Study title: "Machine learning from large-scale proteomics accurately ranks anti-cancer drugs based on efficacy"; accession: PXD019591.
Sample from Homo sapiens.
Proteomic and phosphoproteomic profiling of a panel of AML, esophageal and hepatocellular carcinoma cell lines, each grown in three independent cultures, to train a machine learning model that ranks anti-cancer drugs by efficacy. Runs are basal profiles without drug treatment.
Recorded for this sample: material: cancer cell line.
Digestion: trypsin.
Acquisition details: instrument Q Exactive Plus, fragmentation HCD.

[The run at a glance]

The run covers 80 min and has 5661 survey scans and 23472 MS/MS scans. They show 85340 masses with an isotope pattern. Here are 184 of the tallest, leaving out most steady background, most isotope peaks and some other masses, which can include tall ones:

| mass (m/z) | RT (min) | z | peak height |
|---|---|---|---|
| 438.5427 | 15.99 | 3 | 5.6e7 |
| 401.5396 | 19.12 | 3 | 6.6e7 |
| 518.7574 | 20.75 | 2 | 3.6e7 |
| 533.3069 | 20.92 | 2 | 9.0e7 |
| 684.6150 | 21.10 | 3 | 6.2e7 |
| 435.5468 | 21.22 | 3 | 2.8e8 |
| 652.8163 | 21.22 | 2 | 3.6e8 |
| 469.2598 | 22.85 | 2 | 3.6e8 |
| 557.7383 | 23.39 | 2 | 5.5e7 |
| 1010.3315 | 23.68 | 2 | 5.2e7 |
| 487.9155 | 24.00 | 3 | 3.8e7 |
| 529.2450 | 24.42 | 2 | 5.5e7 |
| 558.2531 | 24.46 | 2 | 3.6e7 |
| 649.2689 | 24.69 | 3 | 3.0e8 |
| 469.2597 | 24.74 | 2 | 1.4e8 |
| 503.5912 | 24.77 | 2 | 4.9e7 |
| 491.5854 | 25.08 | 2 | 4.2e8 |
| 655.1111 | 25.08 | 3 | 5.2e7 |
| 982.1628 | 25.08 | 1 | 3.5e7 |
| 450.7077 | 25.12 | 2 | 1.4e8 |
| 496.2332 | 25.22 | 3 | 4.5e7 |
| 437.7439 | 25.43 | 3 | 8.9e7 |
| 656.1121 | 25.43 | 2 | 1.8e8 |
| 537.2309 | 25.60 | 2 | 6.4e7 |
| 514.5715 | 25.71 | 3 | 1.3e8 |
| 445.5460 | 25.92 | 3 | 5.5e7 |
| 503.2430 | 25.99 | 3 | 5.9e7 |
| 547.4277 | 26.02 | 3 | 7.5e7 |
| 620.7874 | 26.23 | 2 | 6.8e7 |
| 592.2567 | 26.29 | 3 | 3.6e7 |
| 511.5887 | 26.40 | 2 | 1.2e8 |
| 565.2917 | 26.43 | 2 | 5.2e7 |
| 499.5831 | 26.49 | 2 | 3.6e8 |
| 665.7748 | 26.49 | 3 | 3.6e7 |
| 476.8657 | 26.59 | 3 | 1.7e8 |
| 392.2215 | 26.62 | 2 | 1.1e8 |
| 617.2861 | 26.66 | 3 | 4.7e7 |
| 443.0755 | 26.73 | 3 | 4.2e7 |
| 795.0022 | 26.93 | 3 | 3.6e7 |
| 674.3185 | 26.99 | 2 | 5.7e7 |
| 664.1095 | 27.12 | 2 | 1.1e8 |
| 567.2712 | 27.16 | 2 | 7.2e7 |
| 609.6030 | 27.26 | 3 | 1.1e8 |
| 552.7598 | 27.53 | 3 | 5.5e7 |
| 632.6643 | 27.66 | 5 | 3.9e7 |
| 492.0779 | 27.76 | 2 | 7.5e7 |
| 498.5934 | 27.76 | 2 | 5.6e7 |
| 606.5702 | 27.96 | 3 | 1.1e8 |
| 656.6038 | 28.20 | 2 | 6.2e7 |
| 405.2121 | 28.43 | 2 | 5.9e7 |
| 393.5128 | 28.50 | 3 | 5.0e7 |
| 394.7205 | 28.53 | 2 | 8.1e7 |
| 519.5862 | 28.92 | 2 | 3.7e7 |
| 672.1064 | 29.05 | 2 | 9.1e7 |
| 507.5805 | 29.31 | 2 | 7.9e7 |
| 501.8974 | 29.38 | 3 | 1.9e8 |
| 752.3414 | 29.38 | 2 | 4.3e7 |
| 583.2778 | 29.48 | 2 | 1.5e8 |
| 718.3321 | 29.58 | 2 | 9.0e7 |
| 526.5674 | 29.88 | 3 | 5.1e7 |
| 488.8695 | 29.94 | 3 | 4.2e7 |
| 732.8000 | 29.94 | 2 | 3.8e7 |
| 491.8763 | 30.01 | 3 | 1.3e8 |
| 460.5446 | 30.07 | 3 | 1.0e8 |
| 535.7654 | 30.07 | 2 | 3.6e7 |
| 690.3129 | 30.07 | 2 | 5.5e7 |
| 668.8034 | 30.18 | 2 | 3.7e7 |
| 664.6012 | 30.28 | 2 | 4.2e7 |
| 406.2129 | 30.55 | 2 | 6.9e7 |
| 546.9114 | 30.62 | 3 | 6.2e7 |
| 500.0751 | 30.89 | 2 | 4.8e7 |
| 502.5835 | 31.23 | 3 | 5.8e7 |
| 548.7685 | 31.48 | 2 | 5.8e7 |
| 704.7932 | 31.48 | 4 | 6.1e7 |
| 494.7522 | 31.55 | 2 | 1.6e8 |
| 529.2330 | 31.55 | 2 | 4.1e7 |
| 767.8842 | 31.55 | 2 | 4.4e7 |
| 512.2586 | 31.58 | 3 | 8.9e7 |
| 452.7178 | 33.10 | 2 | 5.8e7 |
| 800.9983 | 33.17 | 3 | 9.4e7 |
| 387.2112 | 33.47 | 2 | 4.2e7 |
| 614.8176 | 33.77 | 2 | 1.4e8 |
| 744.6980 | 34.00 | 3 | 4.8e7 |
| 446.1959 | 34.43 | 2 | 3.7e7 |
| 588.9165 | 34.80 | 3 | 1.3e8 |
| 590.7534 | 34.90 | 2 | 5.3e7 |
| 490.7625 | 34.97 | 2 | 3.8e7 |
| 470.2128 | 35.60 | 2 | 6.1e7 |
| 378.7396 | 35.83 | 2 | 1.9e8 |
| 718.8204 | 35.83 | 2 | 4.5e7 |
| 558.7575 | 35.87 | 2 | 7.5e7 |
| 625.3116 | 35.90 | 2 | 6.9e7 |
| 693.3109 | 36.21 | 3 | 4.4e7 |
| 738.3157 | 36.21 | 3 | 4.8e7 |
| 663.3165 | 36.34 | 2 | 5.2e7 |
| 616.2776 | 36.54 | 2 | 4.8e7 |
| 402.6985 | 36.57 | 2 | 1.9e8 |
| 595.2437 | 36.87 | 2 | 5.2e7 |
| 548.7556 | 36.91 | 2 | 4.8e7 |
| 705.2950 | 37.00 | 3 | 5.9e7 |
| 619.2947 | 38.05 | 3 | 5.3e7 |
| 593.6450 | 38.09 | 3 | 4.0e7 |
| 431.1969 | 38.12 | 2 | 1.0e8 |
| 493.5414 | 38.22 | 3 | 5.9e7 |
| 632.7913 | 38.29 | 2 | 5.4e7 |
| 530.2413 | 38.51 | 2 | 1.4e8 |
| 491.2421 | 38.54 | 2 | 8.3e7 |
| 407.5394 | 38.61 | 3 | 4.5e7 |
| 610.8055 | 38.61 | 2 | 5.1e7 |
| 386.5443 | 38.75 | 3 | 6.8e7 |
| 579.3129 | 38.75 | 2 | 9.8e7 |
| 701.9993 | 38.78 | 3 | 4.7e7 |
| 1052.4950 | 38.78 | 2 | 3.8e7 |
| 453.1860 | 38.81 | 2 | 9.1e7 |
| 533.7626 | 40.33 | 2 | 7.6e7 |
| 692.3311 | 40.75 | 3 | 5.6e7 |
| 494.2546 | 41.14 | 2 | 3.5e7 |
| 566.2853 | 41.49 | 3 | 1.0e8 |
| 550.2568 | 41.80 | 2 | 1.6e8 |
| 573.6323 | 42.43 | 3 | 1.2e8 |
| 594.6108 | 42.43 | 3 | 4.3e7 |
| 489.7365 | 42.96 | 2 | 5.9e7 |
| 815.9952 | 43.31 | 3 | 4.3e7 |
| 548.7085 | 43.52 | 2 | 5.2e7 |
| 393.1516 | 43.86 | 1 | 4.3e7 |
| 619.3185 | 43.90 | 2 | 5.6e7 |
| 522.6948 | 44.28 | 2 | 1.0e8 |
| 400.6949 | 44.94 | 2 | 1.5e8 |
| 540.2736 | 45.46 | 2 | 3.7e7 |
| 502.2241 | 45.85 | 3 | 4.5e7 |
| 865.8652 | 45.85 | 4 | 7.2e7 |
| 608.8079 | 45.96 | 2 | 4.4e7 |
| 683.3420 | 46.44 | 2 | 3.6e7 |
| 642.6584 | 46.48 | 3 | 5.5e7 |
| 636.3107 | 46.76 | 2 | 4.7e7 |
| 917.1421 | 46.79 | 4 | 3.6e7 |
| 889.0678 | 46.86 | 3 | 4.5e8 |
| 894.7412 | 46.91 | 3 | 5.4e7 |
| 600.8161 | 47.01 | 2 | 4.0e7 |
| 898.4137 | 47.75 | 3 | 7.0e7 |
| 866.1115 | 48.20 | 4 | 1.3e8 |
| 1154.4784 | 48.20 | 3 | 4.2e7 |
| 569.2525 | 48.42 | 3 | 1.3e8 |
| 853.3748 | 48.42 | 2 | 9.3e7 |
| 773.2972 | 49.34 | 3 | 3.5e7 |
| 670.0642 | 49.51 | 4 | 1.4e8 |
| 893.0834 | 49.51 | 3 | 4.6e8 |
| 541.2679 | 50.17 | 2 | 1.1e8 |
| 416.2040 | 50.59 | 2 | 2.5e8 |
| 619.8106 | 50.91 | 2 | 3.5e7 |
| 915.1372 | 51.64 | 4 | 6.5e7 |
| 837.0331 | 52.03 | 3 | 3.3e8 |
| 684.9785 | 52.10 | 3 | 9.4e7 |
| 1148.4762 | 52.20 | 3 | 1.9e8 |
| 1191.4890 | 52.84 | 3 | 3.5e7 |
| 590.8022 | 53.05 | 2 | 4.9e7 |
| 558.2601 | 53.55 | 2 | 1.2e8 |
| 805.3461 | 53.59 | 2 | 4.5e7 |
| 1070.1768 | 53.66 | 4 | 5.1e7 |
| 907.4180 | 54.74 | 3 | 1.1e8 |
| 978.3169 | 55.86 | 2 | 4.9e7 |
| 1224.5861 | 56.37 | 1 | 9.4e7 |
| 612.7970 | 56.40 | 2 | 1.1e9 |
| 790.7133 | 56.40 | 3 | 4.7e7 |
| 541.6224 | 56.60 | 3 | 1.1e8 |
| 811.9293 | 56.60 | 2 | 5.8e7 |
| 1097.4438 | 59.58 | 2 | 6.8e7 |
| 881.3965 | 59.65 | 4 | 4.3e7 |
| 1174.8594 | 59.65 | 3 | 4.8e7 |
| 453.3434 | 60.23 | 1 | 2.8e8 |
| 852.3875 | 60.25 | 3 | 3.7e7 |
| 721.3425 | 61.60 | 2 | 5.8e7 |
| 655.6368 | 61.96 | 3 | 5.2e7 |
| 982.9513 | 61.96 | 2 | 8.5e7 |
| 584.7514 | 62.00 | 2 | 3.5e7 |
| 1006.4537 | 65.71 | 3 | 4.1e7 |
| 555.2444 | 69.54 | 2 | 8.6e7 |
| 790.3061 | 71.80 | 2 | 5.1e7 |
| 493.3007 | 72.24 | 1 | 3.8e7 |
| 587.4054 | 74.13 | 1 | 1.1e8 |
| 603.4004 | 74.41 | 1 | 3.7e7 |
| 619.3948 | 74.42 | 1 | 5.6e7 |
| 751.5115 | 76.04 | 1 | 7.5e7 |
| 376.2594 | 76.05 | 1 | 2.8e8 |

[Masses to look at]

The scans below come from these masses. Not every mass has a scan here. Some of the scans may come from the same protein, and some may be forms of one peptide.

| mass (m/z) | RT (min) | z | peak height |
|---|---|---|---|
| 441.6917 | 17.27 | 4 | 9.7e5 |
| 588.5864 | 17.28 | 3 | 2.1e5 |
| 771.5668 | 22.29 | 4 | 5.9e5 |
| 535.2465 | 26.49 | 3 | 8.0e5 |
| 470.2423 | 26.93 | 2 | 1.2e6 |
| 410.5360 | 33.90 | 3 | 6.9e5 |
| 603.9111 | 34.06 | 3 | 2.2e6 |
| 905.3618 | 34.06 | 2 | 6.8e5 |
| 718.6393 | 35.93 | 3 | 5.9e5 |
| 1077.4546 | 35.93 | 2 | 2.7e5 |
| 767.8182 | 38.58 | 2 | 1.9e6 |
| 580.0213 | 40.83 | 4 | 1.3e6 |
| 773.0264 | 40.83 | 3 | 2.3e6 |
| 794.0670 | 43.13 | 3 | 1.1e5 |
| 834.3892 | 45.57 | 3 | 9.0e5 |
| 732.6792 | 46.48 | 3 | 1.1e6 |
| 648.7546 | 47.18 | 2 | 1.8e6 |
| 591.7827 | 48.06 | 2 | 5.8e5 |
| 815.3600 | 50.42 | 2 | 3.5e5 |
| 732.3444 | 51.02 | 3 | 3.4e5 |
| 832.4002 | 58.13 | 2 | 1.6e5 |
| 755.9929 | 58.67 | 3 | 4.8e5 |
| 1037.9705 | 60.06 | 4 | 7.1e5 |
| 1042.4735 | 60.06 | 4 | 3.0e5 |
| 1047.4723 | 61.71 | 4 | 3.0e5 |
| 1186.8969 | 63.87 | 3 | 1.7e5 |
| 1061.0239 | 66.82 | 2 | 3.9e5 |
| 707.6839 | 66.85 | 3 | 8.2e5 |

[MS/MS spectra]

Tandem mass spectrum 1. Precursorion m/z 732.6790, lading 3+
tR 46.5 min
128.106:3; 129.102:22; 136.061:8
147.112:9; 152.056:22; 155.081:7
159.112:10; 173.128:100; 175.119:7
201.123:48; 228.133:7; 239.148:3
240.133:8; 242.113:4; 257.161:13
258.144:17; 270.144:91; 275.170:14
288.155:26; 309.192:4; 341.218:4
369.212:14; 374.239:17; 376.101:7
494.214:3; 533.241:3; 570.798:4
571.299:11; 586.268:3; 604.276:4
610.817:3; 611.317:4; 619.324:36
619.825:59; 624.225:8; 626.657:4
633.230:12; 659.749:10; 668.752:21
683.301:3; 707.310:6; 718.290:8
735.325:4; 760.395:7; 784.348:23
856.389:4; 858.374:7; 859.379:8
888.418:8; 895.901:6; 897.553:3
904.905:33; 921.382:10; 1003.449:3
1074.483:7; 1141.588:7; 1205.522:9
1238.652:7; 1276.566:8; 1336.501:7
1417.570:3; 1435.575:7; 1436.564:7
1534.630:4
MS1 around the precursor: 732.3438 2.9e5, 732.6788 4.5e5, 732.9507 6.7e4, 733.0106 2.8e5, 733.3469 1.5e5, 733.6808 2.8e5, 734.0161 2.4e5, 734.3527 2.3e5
Sequence: SISVPGSPGHAMADTY[Phospho]AVVQK isolated at M+1, 98%
From: Tyrosine-protein phosphatase non-receptor type 18 (PTPN18, Q99952)
Fragment ions:
147.112 y1
275.170 y2
374.239 y3
888.418 y7
1003.449 y8
1074.483 y9
1205.522 y10
1276.566 y11
707.310 y12²⁺
784.348 y14²⁺
904.905 y17²⁺
201.123 b2
288.155 b3
129.102 y1-H2O
257.161 y2-H2O
258.144 y2-NH3
895.901 y17-H2O²⁺
270.144 b3-H2O
369.212 b4-H2O
173.128 a2
155.081 int. PG
228.133 int. VQ
242.113 int. PGS
494.214 int. PGHAM

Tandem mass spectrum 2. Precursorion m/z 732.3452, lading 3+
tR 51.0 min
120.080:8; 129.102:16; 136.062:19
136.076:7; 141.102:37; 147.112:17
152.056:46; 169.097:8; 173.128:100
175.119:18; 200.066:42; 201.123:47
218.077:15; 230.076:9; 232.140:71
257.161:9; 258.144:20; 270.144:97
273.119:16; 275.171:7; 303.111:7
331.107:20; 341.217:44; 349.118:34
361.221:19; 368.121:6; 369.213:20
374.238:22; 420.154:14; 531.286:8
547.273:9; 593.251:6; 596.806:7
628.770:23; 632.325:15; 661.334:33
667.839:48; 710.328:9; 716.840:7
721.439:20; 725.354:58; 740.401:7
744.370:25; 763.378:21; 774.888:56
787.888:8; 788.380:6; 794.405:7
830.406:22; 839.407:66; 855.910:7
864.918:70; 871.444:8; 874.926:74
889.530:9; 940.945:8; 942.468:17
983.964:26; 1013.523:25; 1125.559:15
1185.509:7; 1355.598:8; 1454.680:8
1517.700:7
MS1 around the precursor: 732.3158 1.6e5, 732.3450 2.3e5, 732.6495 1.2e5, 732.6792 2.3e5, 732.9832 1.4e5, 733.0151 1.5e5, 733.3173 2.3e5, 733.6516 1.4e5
Sequence: SIS[Phospho]VPGSPGHAMADTYAVVQK, 80%; S[Phospho]ISVPGSPGHAMADTYAVVQK, 5%
From: Tyrosine-protein phosphatase non-receptor type 18 (PTPN18, Q99952)
Fragment ions under the best match:
147.112 y1
275.171 y2
374.238 y3
1125.559 y10
744.370 y14²⁺
787.888 y15²⁺
864.918 y17²⁺
201.123 b2
368.121 b3
129.102 y1-H2O
257.161 y2-H2O
258.144 y2-NH3
855.910 y17-H2O²⁺
270.144 b3-H3PO4
369.213 b4-H3PO4
173.128 a2
136.076 imm Y

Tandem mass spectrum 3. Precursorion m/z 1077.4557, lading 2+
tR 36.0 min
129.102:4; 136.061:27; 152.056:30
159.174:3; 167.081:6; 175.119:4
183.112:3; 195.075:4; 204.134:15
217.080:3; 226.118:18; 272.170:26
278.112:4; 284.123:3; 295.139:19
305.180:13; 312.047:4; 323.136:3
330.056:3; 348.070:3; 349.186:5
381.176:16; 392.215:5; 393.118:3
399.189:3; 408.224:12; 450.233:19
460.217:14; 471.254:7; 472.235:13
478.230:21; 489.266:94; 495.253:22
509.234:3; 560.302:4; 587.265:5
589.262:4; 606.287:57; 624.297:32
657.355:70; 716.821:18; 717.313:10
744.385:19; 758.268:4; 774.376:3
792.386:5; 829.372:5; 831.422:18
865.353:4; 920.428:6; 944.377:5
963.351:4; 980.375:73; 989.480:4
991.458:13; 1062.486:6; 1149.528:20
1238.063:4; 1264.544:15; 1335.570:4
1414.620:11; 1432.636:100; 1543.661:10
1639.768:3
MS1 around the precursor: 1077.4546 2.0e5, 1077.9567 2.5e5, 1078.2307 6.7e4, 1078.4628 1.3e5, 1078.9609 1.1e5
Sequence: ESIS[Phospho]PQPADSAC[Carbamidomethyl]SSPAPSTGK, 99%
From: Sentrin-specific protease 6 (SENP6, Q9GZR1)
Fragment ions:
204.134 y2
305.180 y3
392.215 y4
489.266 y5
560.302 y6
657.355 y7
744.385 y8
831.422 y9
991.458 y10
1062.486 y11
1149.528 y12
1264.544 y13
1335.570 y14
1432.636 y15
716.821 y15²⁺
829.372 y17²⁺
217.080 b2
129.102 y1-H2O
471.254 y5-H2O
472.235 y5-NH3
1414.620 y15-H2O
1543.661 y16-NH3
920.428 y19-H3PO4²⁺
399.189 b4-H3PO4
624.297 b6-H3PO4
792.386 b8-H3PO4
226.118 int. PQ
284.123 int. PAD
393.118 int. S[Phospho]PQ
509.234 int. PQPAD

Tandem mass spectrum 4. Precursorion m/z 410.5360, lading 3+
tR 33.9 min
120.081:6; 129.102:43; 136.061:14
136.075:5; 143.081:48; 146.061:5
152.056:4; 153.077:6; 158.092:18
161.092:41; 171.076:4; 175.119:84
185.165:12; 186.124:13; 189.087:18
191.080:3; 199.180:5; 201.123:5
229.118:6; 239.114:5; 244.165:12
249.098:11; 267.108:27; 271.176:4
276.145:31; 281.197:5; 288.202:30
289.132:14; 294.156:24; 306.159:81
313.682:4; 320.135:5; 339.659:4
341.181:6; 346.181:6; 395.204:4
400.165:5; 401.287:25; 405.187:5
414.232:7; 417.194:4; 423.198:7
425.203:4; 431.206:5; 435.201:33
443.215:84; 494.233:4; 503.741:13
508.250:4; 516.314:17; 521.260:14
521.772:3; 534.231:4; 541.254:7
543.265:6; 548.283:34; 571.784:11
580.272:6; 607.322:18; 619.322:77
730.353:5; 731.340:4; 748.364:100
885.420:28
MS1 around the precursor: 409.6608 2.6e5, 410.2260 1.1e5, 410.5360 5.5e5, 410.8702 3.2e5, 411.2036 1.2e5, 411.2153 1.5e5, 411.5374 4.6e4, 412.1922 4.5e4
Sequence: STGVHEALEMR, 99%
From: Enolase 1 (ENO1, P00924, Saccharomyces cerevisiae), a common contaminant
Fragment ions:
175.119 y1
306.159 y2
435.201 y3
548.283 y4
619.322 y5
748.364 y6
885.420 y7
443.215 y7²⁺
521.260 y9²⁺
571.784 y10²⁺
189.087 b2
158.092 y1-NH3
289.132 y2-NH3
417.194 y3-H2O
730.353 y6-H2O
731.340 y6-NH3
171.076 b2-H2O
161.092 a2
239.114 int. HE-CO
249.098 int. HE-H2O
267.108 int. HE
294.156 int. GVH
395.204 int. TGVH
423.198 int. GVHE

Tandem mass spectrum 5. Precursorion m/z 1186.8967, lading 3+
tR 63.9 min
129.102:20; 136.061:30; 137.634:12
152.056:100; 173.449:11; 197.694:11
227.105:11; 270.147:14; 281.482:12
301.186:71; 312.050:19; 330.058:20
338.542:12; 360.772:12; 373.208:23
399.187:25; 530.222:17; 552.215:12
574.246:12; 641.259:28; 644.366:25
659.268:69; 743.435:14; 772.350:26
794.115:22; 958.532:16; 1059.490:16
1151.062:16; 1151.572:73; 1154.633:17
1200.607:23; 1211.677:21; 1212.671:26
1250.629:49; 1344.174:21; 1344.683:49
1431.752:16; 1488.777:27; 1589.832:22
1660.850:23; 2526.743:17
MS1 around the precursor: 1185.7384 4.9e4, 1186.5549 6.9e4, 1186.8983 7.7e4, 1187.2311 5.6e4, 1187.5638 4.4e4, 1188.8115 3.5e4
Sequence: SLS[Phospho]EMEIGMVVGGPEASAAATGGYGPVSGAVSGAKPGK isolated at M+2, 55%; S[Phospho]LSEMEIGMVVGGPEASAAATGGYGPVSGAVSGAKPGK isolated at M+2, 35%
From: Serum response factor (SRF, P11831)
Fragment ions under the best match:
301.186 y3
644.366 y7
743.435 y8
958.532 y11
1154.633 y13
1211.677 y14
1431.752 y16
1488.777 y17
1589.832 y18
1660.850 y19
1151.062 y27²⁺
1200.607 y28²⁺
1344.174 y31²⁺
129.102 y1-H2O
270.147 b3-H3PO4
399.187 b4-H3PO4
530.222 b5-H3PO4
659.268 b6-H3PO4
772.350 b7-H3PO4
1059.490 b10-H3PO4
1151.572 y27²⁺ 13C
1212.671 y14 13C
1344.683 y31²⁺ 13C

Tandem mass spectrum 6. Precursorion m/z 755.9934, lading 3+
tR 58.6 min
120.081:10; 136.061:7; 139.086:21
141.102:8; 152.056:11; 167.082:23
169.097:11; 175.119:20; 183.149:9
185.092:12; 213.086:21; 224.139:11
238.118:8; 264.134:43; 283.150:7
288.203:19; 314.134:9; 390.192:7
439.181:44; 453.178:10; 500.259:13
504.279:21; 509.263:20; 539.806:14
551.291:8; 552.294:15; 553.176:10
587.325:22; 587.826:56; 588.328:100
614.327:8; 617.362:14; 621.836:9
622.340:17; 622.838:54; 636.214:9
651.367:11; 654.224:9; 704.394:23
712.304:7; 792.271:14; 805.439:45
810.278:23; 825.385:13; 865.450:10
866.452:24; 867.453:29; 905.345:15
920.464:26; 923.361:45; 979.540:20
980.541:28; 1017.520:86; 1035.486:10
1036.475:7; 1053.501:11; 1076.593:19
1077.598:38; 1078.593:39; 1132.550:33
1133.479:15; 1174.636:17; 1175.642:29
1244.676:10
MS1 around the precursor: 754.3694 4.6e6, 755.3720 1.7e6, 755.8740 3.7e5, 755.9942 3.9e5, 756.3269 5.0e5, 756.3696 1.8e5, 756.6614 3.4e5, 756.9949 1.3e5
Sequence: RGS[Phospho]GDTS[Phospho]SLIDPDTSLSELR, 45%; RGS[Phospho]GDTSS[Phospho]LIDPDTSLSELR, 45%
From: Leucine-rich repeat flightless-interacting protein 2 (LRRFIP2, Q9Y608)
Fragment ions under the best match:
175.119 y1
288.203 y2
504.279 y4
617.362 y5
704.394 y6
805.439 y7
920.464 y8
1017.520 y9
509.263 y9²⁺
1132.550 y10
553.176 b5
654.224 b6
500.259 y9-H2O²⁺
283.150 b3-H3PO4
636.214 b6-H2O
810.278 b8-H3PO4
923.361 b9-H3PO4
1133.479 p²⁺
314.134 int. PDT

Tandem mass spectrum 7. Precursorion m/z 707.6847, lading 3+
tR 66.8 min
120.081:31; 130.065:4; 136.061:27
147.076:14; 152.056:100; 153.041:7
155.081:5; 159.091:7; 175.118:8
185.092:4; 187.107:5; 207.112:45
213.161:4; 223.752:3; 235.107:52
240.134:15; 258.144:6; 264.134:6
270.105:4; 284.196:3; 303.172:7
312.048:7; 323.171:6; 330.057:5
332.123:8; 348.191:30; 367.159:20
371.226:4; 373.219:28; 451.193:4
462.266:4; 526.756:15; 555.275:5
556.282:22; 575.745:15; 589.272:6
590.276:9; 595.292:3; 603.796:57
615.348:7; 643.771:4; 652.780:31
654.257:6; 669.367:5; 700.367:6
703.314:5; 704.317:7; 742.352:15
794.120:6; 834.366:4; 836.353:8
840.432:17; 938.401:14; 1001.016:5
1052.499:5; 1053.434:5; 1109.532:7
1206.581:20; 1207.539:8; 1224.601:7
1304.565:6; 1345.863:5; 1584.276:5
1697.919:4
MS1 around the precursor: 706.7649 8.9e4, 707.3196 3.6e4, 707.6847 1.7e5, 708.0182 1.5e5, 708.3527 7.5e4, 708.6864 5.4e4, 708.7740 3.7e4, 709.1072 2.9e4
Sequence: SFLVASVLPGPDGNINS[Phospho]PTR, 99%
From: Pogo transposable element with ZNF domain (POGZ, Q7Z3K3)
Fragment ions:
175.118 y1
373.219 y3
654.257 y5
938.401 y8
1053.434 y9
575.745 y10²⁺
1304.565 y12
652.780 y12²⁺
235.107 b2
348.191 b3
556.282 y5-H3PO4
669.367 y6-H3PO4
840.432 y8-H3PO4
1052.499 y10-H3PO4
526.756 y10-H3PO4²⁺
1109.532 y11-H3PO4
555.275 y11-H3PO4²⁺
1206.581 y12-H3PO4
603.796 y12-H3PO4²⁺
643.771 y12-H2O²⁺
207.112 a2
155.081 int. PG
187.107 int. SV
213.161 int. LV
240.134 int. VAS-H2O
258.144 int. VAS
270.105 int. GPD
284.196 int. LVA
367.159 int. PGPD
371.226 int. LVAS
120.081 imm F

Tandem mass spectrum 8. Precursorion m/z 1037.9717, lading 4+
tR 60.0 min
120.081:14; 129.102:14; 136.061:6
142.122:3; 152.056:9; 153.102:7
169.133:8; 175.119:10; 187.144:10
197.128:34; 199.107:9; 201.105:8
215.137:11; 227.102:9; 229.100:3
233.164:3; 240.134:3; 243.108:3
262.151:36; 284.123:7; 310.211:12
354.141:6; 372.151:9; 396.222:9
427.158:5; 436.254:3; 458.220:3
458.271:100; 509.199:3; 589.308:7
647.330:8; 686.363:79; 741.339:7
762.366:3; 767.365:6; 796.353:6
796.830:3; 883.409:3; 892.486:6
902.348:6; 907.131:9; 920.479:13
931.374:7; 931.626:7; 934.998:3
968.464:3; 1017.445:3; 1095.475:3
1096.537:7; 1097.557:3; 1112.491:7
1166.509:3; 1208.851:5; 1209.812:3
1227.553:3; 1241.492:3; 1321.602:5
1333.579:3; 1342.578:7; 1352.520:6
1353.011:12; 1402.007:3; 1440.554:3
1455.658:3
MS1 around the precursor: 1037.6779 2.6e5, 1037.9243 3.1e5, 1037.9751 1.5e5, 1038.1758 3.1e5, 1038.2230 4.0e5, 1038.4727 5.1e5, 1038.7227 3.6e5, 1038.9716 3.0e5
Sequence: QNEPGLQTEDVQKPPLQMDNSVFLDDDS[Phospho]NQPMPVSR, 90%
From: UPF0688 protein C1orf174 (C1orf174, Q8IYL3)
Fragment ions:
175.119 y1
262.151 y2
458.271 y4
589.308 y5
686.363 y6
1095.475 y9
1440.554 y12
1227.553 y32³⁺
243.108 b2
372.151 b3
767.365 b7
1112.491 b10
1342.578 y12-H3PO4
1455.658 y13-H3PO4
354.141 b3-H2O
509.199 b5-NH3
1321.602 b12-H2O
169.133 int. PV-CO
197.128 int. PV
199.107 int. EP-CO
201.105 int. PM-CO
227.102 int. EP
229.100 int. PM
284.123 int. EPG
396.222 int. PGLQ
436.254 int. PPLQ
120.081 imm F

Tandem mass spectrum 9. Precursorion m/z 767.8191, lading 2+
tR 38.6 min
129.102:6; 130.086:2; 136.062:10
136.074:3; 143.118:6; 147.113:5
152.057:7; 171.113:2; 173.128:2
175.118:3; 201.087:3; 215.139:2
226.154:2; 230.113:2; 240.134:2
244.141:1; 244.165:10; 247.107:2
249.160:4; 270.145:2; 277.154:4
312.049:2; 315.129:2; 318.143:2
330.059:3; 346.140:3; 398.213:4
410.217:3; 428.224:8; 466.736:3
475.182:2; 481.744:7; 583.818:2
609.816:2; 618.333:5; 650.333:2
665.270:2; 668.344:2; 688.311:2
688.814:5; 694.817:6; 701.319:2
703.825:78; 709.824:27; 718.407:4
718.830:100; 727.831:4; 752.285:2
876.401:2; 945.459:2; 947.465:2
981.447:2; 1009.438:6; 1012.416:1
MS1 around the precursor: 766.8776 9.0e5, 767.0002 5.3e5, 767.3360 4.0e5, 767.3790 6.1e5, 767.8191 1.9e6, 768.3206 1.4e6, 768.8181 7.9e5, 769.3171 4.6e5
Sequence: [Gln->pyro-Glu]-QYAENYTRPSS[Phospho]R, 70%; [Gln->pyro-Glu]-QYAENYTRPS[Phospho]SR, 25%
From: Leucine-rich repeat flightless-interacting protein 2 (LRRFIP2, Q9Y608)
Fragment ions under the best match:
175.118 y1
346.140 b3
475.182 b4
752.285 b6
1009.438 b8
244.141 y2-H3PO4
428.224 y4-H3PO4
665.270 y5-NH3
481.744 y8-H3PO4²⁺
247.107 a2
318.143 a3
981.447 a8
718.830 p-H3PO4²⁺
315.129 int. AEN
136.074 imm Y

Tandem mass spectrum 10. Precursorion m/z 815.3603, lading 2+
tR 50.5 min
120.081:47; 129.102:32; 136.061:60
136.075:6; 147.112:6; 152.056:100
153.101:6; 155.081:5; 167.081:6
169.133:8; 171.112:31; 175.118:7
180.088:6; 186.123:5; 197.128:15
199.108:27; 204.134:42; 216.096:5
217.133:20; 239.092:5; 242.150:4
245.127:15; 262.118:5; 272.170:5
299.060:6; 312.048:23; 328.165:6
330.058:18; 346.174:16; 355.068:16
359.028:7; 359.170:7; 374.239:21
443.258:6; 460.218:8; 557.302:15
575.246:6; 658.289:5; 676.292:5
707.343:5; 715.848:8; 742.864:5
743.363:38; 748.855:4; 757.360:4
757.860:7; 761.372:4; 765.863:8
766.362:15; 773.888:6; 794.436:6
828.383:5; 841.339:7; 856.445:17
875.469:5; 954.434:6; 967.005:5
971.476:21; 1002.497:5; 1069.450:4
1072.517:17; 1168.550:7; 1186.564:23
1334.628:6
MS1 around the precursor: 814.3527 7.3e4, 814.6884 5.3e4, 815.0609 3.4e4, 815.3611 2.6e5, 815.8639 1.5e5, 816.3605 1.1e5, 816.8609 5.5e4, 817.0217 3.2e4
Sequence: TPFNTDLGENS[Phospho]GIGK, 99%
From: Mis18-binding protein 1 (MIS18BP1, Q6P0N0)
Fragment ions:
147.112 y1
204.134 y2
374.239 y4
841.339 y8
954.434 y9
1069.450 y10
199.108 b2
346.174 b3
460.218 b4
676.292 b6
129.102 y1-H2O
186.123 y2-H2O
443.258 y5-H3PO4
557.302 y6-H3PO4
743.363 y8-H3PO4
856.445 y9-H3PO4
971.476 y10-H3PO4
1072.517 y11-H3PO4
1186.564 y12-H3PO4
715.848 y14-H3PO4²⁺
328.165 b3-H2O
658.289 b6-H2O
828.383 b8-H2O
171.112 a2
766.362 p-H3PO4²⁺
216.096 int. NT
217.133 int. PF-CO
245.127 int. PF
262.118 int. FN
359.170 int. PFN
575.246 int. PFNTD
120.081 imm F

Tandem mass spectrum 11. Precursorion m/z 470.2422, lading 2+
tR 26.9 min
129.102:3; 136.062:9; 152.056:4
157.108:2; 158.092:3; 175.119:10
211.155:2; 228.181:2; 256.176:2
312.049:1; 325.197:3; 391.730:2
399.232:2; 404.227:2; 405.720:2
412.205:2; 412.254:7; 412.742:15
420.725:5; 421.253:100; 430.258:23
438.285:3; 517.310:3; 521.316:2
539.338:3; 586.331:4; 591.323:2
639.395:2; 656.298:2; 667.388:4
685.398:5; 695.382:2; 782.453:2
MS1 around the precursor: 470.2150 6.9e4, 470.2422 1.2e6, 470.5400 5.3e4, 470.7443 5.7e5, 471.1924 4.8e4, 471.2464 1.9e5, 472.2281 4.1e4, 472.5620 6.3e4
Sequence: RVS[Phospho]LTQR, 99%
From: Protein phosphatase 1 regulatory subunit 16A (PPP1R16A, Q96I34)
Fragment ions:
175.119 y1
404.227 y3
517.310 y4
256.176 b2
157.108 y1-H2O
158.092 y1-NH3
586.331 y5-H3PO4
685.398 y6-H3PO4
325.197 b3-H3PO4
438.285 b4-H3PO4
539.338 b5-H3PO4
667.388 b6-H3PO4
228.181 a2
421.253 p-H3PO4²⁺

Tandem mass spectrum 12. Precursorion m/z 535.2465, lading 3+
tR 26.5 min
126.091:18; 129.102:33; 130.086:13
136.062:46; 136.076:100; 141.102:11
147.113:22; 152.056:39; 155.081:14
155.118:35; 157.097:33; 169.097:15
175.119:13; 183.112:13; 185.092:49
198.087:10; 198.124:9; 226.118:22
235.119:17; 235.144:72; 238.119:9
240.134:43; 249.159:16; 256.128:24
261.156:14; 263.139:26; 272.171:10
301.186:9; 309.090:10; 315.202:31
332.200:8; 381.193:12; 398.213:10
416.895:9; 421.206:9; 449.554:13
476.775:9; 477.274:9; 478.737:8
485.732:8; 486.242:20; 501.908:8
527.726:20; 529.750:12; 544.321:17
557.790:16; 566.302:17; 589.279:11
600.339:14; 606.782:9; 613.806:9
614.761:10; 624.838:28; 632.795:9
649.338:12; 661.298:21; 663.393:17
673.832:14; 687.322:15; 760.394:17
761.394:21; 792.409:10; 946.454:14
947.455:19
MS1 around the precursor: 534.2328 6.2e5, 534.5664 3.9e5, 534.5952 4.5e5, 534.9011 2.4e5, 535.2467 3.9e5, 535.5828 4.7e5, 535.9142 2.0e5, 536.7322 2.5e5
Sequence: VYISSPHSS[Phospho]PAHNK, 75%; VYISSPHS[Phospho]SPAHNK, 25%
From: WD repeat-containing protein 11 (WDR11, Q9BZH6)
Fragment ions under the best match:
147.113 y1
261.156 y2
398.213 y3
566.302 y5
527.726 y9²⁺
614.761 y11²⁺
263.139 b2
129.102 y1-H2O
130.086 y1-NH3
478.737 y9-H3PO4²⁺
235.144 a2
136.076 imm Y

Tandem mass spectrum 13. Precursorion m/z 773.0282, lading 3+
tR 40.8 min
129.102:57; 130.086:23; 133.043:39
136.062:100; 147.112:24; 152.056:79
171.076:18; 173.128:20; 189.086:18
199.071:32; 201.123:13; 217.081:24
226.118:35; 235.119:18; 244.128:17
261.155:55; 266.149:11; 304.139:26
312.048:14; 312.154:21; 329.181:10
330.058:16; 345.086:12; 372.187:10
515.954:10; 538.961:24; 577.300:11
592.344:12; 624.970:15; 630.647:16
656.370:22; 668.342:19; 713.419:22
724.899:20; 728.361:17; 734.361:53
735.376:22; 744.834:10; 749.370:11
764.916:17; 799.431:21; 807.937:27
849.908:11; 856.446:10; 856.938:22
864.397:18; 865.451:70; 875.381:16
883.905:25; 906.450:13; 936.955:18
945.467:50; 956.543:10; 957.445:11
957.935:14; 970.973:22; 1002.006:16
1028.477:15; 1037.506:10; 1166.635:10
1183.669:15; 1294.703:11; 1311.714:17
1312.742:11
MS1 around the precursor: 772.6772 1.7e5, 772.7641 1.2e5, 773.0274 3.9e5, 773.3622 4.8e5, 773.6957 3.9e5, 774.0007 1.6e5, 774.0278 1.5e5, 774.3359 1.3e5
Sequence: ESLC[Carbamidomethyl]DS[Phospho]PHQNLSRPLLENK, 99%
From: U2 snRNP-associated SURP motif-containing protein (U2SURP, O15042)
Fragment ions:
147.112 y1
261.155 y2
713.419 y6
956.543 y8
1183.669 y10
592.344 y10²⁺
1311.714 y11
656.370 y11²⁺
724.899 y12²⁺
856.938 y14²⁺
217.081 b2
129.102 y1-H2O
130.086 y1-NH3
244.128 y2-NH3
372.187 y3-H2O
1166.635 y10-NH3
1294.703 y11-NH3
764.916 y13-NH3²⁺
807.937 y14-H3PO4²⁺
865.451 y15-H3PO4²⁺
945.467 y16-H3PO4²⁺
1002.006 y17-H3PO4²⁺
199.071 b2-H2O
312.154 b3-H2O
189.086 a2
133.043 imm C(cam)

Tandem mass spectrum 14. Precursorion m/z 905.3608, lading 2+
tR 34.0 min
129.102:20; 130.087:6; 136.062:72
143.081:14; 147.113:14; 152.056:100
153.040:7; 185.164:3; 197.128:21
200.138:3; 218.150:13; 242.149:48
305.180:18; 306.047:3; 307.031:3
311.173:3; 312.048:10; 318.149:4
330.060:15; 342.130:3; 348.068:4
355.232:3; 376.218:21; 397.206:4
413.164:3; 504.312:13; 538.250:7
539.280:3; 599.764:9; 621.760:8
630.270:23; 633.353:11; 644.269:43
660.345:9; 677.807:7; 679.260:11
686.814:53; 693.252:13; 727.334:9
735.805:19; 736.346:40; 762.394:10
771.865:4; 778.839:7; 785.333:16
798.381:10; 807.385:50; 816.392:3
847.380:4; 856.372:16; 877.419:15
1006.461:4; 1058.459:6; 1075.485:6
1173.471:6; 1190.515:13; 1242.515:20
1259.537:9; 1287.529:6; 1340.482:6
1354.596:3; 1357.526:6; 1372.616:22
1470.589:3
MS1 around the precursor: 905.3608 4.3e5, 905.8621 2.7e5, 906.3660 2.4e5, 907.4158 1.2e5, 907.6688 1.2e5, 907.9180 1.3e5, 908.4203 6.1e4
Sequence: AAVLS[Phospho]DS[Phospho]EDEEKASAK, 99%
From: Protein IWS1 homolog (IWS1, Q96ST2)
Fragment ions:
147.113 y1
218.150 y2
305.180 y3
376.218 y4
504.312 y5
633.353 y6
762.394 y7
877.419 y8
1006.461 y9
1173.471 y10
143.081 b2
242.149 b3
355.232 b4
129.102 y1-H2O
130.087 y1-NH3
200.138 y2-H2O
1075.485 y10-H3PO4
538.250 y10-H3PO4²⁺
1190.515 y11-H3PO4
1357.526 y12-H3PO4
679.260 y12-H3PO4²⁺
1470.589 y13-H3PO4
735.805 y13-H3PO4²⁺
785.333 y14-H3PO4²⁺
539.280 b6-H3PO4
856.372 p-H3PO4²⁺

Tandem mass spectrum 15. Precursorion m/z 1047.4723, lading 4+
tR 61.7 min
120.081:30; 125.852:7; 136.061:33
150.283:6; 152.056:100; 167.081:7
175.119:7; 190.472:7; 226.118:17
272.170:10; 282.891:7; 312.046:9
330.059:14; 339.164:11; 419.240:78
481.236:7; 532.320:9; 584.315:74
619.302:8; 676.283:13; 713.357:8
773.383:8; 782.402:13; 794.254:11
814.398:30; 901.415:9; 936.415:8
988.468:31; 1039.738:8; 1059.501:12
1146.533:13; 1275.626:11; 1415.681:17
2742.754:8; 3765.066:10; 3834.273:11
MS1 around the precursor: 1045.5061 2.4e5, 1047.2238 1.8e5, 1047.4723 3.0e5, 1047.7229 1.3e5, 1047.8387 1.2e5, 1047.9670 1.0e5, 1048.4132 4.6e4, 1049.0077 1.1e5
Sequence: VPPSS[Phospho]PATQVC[Carbamidomethyl]FEEPQPSTSTSDLFPTASASSTEPSPAGR isolated at M+2, 30%; VPPS[Phospho]SPATQVC[Carbamidomethyl]FEEPQPSTSTSDLFPTASASSTEPSPAGR isolated at M+2, 5%; something else, 65%
From: E3 ubiquitin-protein ligase CHFR (CHFR, Q96EP1), if the peptide is right
Fragment ions under the best match:
175.119 y1
584.315 y6
713.357 y7
814.398 y8
988.468 y10
1059.501 y11
1146.533 y12
1415.681 y15
226.118 int. PAG
120.081 imm F

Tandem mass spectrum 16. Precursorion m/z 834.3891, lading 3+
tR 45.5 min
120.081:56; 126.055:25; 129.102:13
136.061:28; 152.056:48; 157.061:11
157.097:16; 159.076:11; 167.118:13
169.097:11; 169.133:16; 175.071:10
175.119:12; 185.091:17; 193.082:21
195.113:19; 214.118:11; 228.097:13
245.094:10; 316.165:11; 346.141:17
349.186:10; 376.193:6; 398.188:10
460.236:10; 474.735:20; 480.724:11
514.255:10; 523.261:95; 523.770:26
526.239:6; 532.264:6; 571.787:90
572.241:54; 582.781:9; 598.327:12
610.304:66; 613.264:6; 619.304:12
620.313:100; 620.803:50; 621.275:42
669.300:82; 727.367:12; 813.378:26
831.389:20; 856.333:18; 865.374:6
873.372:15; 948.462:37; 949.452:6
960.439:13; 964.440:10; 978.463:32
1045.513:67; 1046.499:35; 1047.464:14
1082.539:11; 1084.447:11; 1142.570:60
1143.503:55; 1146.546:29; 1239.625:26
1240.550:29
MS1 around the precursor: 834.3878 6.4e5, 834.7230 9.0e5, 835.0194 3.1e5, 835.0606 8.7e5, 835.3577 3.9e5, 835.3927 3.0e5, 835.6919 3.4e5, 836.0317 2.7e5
Sequence: IPM[Oxidation]TPTSSFVSPPPPTAS[Phospho]PHSNR, 80%; IPM[Oxidation]TPTSSFVSPPPPT[Phospho]ASPHSNR, 10%
From: Interferon regulatory factor 2-binding protein 2 (IRF2BP2, Q7Z5L9)
Fragment ions under the best match:
175.119 y1
376.193 y3
610.304 y5
1143.503 y10
572.241 y10²⁺
1240.550 y11
669.300 y12²⁺
831.389 b8
978.463 b9
948.462 y9-H3PO4
474.735 y9-H3PO4²⁺
1045.513 y10-H3PO4
523.261 y10-H3PO4²⁺
1142.570 y11-H3PO4
571.787 y11-H3PO4²⁺
1239.625 y12-H3PO4
620.313 y12-H3PO4²⁺
964.440 y18-H2O²⁺
813.378 b8-H2O
960.439 b9-H2O
1146.546 b11-H2O
157.061 int. SS-H2O
157.097 int. SP-CO
167.118 int. PP-CO
175.071 int. SS
185.091 int. SP
195.113 int. PP
245.094 int. PM[Oxidation]
346.141 int. PM[Oxidation]T
619.304 int. PTSSFV
120.081 imm F

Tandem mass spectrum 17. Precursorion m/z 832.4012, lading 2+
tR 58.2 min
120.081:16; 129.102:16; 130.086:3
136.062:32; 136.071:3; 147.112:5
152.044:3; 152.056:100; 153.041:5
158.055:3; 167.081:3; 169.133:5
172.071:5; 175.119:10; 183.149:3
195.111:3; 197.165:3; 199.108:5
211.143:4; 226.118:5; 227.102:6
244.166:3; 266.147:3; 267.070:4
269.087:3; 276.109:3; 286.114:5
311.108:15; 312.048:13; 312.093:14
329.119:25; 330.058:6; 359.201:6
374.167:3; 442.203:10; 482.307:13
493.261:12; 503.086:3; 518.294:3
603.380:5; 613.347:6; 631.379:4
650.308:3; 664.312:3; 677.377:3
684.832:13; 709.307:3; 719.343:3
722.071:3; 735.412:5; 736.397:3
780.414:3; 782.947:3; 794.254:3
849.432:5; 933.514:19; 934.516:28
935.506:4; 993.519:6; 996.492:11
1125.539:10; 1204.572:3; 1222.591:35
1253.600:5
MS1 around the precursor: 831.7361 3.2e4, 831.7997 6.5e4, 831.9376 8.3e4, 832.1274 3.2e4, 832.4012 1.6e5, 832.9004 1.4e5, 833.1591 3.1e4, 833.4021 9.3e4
Sequence: [Carbamyl]-NGNLPEFGDAISTASK, 80%; something else, 20%
From: Talin-1 (TLN1, Q9Y490), if the peptide is right
Fragment ions:
147.112 y1
493.261 y5
677.377 y7
849.432 y9
996.492 y10
1125.539 y11
1222.591 y12
158.055 b1
329.119 b3
442.203 b4
129.102 y1-H2O
130.086 y1-NH3
1204.572 y12-H2O
311.108 b3-H2O
312.093 b3-NH3
374.167 int. PEF
120.081 imm F

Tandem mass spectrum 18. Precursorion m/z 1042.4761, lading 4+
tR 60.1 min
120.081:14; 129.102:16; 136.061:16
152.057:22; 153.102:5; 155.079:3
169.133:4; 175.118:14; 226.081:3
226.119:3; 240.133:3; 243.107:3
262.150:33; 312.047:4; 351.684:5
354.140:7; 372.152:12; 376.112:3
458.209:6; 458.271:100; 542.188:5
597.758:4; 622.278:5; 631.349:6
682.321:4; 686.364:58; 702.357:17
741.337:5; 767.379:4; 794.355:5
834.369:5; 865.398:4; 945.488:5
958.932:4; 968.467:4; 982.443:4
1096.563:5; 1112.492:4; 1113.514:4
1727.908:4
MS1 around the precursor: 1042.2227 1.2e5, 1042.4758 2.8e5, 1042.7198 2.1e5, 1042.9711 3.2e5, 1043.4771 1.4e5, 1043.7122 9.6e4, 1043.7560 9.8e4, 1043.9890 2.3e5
Sequence: QNEPGLQTEDVQKPPLQMDNS[Phospho]VFLDDDSNQPM[Oxidation]PVSR isolated at M+2, 25%; QNEPGLQTEDVQKPPLQM[Oxidation]DNS[Phospho]VFLDDDSNQPMPVSR isolated at M+2, 15%; QNEPGLQTEDVQKPPLQMDNSVFLDDDS[Phospho]NQPM[Oxidation]PVSR isolated at M+2, 10%; something else, 50%
From: UPF0688 protein C1orf174 (C1orf174, Q8IYL3), if the peptide is right
Fragment ions under the best match:
175.118 y1
262.150 y2
458.271 y4
702.357 y6
351.684 y6²⁺
243.107 b2
372.152 b3
767.379 b7
1112.492 b10
226.081 b2-NH3
354.140 b3-H2O
622.278 b6-NH3
226.119 int. QP
682.321 int. PPLQMD
120.081 imm F

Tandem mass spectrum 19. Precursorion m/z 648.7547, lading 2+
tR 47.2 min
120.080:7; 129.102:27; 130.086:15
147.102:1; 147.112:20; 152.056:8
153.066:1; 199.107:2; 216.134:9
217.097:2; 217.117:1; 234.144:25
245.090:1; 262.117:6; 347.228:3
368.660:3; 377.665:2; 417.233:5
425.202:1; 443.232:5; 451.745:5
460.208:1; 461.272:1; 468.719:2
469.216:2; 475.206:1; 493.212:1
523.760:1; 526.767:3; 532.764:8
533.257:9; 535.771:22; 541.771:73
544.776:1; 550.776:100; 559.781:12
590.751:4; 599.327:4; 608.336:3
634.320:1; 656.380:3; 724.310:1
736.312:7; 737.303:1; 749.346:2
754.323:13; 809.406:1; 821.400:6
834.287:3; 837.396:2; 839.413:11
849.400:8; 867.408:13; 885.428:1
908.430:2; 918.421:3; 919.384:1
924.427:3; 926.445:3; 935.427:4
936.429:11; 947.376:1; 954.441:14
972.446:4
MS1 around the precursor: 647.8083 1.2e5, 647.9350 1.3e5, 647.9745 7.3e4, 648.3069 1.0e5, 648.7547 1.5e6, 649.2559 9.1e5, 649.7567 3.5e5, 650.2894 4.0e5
Sequence: [Gln->pyro-Glu]-QSS[Phospho]S[Phospho]RFNLSK, 55%; [Gln->pyro-Glu]-QS[Phospho]SS[Phospho]RFNLSK, 40%; [Gln->pyro-Glu]-QS[Phospho]S[Phospho]SRFNLSK, 5%
From: Serine/threonine-protein phosphatase 2A 56 kDa regulatory subunit delta isoform (PPP2R5D, Q14738)
Fragment ions under the best match:
147.112 y1
234.144 y2
347.228 y3
461.272 y4
608.336 y5
129.102 y1-H2O
130.086 y1-NH3
216.134 y2-H2O
217.117 y2-NH3
417.233 y7-H3PO4²⁺
120.080 imm F

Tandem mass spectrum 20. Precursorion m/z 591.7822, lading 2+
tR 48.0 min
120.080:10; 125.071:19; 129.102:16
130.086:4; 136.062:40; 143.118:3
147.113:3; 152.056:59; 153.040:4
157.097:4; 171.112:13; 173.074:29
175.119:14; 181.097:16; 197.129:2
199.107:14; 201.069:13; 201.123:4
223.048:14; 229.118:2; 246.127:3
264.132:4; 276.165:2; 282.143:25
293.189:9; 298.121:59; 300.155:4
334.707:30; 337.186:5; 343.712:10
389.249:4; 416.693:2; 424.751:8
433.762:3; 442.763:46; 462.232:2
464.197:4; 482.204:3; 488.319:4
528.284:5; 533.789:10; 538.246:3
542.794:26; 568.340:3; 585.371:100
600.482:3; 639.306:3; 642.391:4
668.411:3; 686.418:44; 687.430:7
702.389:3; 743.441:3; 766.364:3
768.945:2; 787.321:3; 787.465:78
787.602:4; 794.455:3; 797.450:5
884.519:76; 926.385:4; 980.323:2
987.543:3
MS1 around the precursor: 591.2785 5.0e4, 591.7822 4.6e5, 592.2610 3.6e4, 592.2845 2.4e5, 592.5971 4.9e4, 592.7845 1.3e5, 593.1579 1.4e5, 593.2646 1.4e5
Sequence: S[Phospho]MPTTPVLTR, 99%
From: FERM domain-containing protein 4B (FRMD4B, Q9Y2L6)
Fragment ions:
175.119 y1
276.165 y2
389.249 y3
488.319 y4
585.371 y5
293.189 y5²⁺
686.418 y6
343.712 y6²⁺
787.465 y7
884.519 y8
442.763 y8²⁺
568.340 y5-NH3
668.411 y6-H2O
334.707 y6-H2O²⁺
433.762 y8-H2O²⁺
201.069 b2-H3PO4
298.121 b3-H3PO4
542.794 p-H3PO4²⁺
171.112 int. PT-CO
181.097 int. PT-H2O
197.129 int. PV
199.107 int. PT
282.143 int. PTT-H2O
300.155 int. PTT

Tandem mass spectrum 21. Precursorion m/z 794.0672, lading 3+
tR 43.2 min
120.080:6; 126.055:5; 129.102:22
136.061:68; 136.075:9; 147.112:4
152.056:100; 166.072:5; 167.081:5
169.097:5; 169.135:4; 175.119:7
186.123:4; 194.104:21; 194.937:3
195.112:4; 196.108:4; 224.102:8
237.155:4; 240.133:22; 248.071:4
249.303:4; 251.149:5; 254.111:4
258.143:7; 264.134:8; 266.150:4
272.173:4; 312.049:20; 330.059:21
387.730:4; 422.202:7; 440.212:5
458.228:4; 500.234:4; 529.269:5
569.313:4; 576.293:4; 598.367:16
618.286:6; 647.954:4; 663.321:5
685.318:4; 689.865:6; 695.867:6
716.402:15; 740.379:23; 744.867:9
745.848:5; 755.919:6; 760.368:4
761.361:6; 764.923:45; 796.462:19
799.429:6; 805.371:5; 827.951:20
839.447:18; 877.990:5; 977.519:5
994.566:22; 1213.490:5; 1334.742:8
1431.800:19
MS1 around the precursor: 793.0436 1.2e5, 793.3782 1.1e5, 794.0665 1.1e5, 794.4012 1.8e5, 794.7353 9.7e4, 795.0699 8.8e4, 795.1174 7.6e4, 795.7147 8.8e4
Sequence: GSLAEAVGS[Phospho]PPPAATPTPTPPTRK, 99%
From: Epsin-1 (EPN1, Q9Y6I3)
Fragment ions:
147.112 y1
598.367 y5
796.462 y7
994.566 y9
1334.742 y13
1431.800 y14
716.402 y14²⁺
764.923 y15²⁺
258.143 b3
458.228 b5
529.269 b6
129.102 y1-H2O
755.919 y15-H2O²⁺
799.429 y16-H3PO4²⁺
827.951 y17-H3PO4²⁺
977.519 y20-H3PO4²⁺
240.133 b3-H2O
440.212 b5-H2O
266.150 int. PPA

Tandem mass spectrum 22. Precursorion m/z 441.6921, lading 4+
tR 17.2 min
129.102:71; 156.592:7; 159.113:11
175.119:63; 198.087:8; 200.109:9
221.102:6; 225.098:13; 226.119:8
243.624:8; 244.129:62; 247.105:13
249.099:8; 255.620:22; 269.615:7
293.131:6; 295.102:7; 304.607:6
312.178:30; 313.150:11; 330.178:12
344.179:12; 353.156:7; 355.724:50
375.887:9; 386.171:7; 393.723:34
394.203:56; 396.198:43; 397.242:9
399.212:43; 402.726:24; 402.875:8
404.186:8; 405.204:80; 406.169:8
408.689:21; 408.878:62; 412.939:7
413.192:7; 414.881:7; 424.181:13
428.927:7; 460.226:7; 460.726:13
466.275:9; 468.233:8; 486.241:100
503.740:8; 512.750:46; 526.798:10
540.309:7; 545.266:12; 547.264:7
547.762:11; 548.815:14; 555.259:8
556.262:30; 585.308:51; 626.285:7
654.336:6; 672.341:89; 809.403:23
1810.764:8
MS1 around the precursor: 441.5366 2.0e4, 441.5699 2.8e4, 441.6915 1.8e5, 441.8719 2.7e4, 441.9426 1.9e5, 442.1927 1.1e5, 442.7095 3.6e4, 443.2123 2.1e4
Sequence: KDS[Phospho]QNSSQHSVSSHR, 95%
From: Membrane-associated guanylate kinase, WW and PDZ domain-containing protein 1 (MAGI1, Q96QZ7)
Fragment ions:
175.119 y1
312.178 y2
156.592 y2²⁺
399.212 y3
200.109 y3²⁺
486.241 y4
243.624 y4²⁺
585.308 y5
672.341 y6
809.403 y7
405.204 y7²⁺
512.750 y9²⁺
556.262 y10²⁺
244.129 b2
468.233 y4-H2O
654.336 y6-H2O
396.198 y7-H2O²⁺
460.226 y8-H2O²⁺
503.740 y9-H2O²⁺
547.264 y10-H2O²⁺
226.119 b2-H2O
313.150 b3-H3PO4
225.098 int. HS
353.156 int. SQH

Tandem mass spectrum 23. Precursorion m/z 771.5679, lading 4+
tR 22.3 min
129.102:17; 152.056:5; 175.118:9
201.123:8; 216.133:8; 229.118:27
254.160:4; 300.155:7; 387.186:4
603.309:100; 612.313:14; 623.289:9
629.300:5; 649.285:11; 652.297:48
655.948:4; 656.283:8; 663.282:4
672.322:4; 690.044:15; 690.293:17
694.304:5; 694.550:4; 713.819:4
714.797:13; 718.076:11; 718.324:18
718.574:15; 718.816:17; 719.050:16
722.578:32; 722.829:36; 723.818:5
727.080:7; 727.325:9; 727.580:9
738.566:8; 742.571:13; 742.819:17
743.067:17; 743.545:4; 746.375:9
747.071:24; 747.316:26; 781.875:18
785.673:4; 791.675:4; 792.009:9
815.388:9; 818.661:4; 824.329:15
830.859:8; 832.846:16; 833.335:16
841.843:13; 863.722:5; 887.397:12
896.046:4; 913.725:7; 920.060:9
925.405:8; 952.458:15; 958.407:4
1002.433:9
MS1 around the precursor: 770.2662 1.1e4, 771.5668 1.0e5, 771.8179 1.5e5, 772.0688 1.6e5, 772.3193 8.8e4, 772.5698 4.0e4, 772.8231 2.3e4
Sequence: IDASKNEEDEGHSNSS[Phospho]PRHS[Phospho]EAATAQR, 80%; something else, 20%
From: Heterogeneous nuclear ribonucleoprotein D0 (HNRNPD, Q14103), if the peptide is right
Fragment ions:
175.118 y1
746.375 y7
652.297 y11²⁺
229.118 b2
300.155 b3
387.186 b4
1002.433 b9
663.282 b12²⁺
952.458 y9-H3PO4
603.309 y11-H3PO4²⁺
830.859 y15-H3PO4²⁺
841.843 b16-H3PO4²⁺
201.123 a2
747.071 p-H3PO4⁴⁺
747.316 p-H3PO4⁴⁺ 13C

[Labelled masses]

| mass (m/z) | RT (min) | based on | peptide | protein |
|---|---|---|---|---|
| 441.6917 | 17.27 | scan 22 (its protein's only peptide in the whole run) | KDS[Phospho]QNSSQHSVSSHR | MAGI1 (rests on one peptide) |
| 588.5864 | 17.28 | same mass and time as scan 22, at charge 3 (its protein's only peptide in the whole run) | KDS[Phospho]QNSSQHSVSSHR | MAGI1 (rests on one peptide) |
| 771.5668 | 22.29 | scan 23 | IDASKNEEDEGHSNSS[Phospho]PRHS[Phospho]EAATAQR (uncertain) | HNRNPD, if the peptide is right |
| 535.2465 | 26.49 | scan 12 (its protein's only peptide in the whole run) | VYISSPHSS[Phospho]PAHNK (site uncertain) | WDR11 (rests on one peptide) |
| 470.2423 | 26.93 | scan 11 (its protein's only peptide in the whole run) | RVS[Phospho]LTQR | PPP1R16A (rests on one peptide) |
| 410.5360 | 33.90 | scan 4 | STGVHEALEMR | ENO1 of Saccharomyces cerevisiae, a contaminant |
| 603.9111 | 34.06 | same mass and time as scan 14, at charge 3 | AAVLS[Phospho]DS[Phospho]EDEEKASAK | IWS1 |
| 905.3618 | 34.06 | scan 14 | AAVLS[Phospho]DS[Phospho]EDEEKASAK | IWS1 |
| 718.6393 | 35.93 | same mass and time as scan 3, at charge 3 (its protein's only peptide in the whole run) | ESIS[Phospho]PQPADSAC[Carbamidomethyl]SSPAPSTGK | SENP6 (rests on one peptide) |
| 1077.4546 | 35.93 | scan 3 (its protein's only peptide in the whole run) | ESIS[Phospho]PQPADSAC[Carbamidomethyl]SSPAPSTGK | SENP6 (rests on one peptide) |
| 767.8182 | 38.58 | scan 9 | [Gln->pyro-Glu]-QYAENYTRPSS[Phospho]R (site uncertain) | LRRFIP2 |
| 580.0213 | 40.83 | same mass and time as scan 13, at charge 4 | ESLC[Carbamidomethyl]DS[Phospho]PHQNLSRPLLENK | U2SURP |
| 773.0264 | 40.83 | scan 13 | ESLC[Carbamidomethyl]DS[Phospho]PHQNLSRPLLENK | U2SURP |
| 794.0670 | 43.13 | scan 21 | GSLAEAVGS[Phospho]PPPAATPTPTPPTRK | EPN1 |
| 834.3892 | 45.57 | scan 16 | IPM[Oxidation]TPTSSFVSPPPPTAS[Phospho]PHSNR (site uncertain) | IRF2BP2 |
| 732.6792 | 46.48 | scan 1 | SISVPGSPGHAMADTY[Phospho]AVVQK isolated at M+1 | PTPN18 |
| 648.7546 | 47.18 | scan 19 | [Gln->pyro-Glu]-QSS[Phospho]S[Phospho]RFNLSK (site uncertain) | PPP2R5D |
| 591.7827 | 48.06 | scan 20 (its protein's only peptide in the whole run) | S[Phospho]MPTTPVLTR | FRMD4B (rests on one peptide) |
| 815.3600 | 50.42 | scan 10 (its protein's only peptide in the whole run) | TPFNTDLGENS[Phospho]GIGK | MIS18BP1 (rests on one peptide) |
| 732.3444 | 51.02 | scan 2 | SIS[Phospho]VPGSPGHAMADTYAVVQK (site uncertain) | PTPN18 |
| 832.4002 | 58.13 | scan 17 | [Carbamyl]-NGNLPEFGDAISTASK (uncertain) | TLN1, if the peptide is right |
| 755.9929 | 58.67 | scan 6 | RGS[Phospho]GDTS[Phospho]SLIDPDTSLSELR (site uncertain) | LRRFIP2 |
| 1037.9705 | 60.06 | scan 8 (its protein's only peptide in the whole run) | QNEPGLQTEDVQKPPLQMDNSVFLDDDS[Phospho]NQPMPVSR | C1orf174 (rests on one peptide) |
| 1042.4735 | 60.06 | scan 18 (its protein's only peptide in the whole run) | QNEPGLQTEDVQKPPLQMDNS[Phospho]VFLDDDSNQPM[Oxidation]PVSR isolated at M+2 (only a guess) | C1orf174, if the peptide is right (rests on one peptide) |
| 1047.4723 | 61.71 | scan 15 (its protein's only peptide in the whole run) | VPPSS[Phospho]PATQVC[Carbamidomethyl]FEEPQPSTSTSDLFPTASASSTEPSPAGR isolated at M+2 (only a guess) | CHFR, if the peptide is right (rests on one peptide) |
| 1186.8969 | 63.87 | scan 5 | SLS[Phospho]EMEIGMVVGGPEASAAATGGYGPVSGAVSGAKPGK isolated at M+2 (site uncertain) | SRF |
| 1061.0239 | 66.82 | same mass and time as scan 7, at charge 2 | SFLVASVLPGPDGNINS[Phospho]PTR | POGZ |
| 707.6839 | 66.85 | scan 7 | SFLVASVLPGPDGNINS[Phospho]PTR | POGZ |

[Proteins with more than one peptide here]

- Scans 6 and 9: 2 peptides of Leucine-rich repeat flightless-interacting protein 2 (LRRFIP2, Q9Y608). These scans cover residues 299-310 and 326-345 of its 721 residues.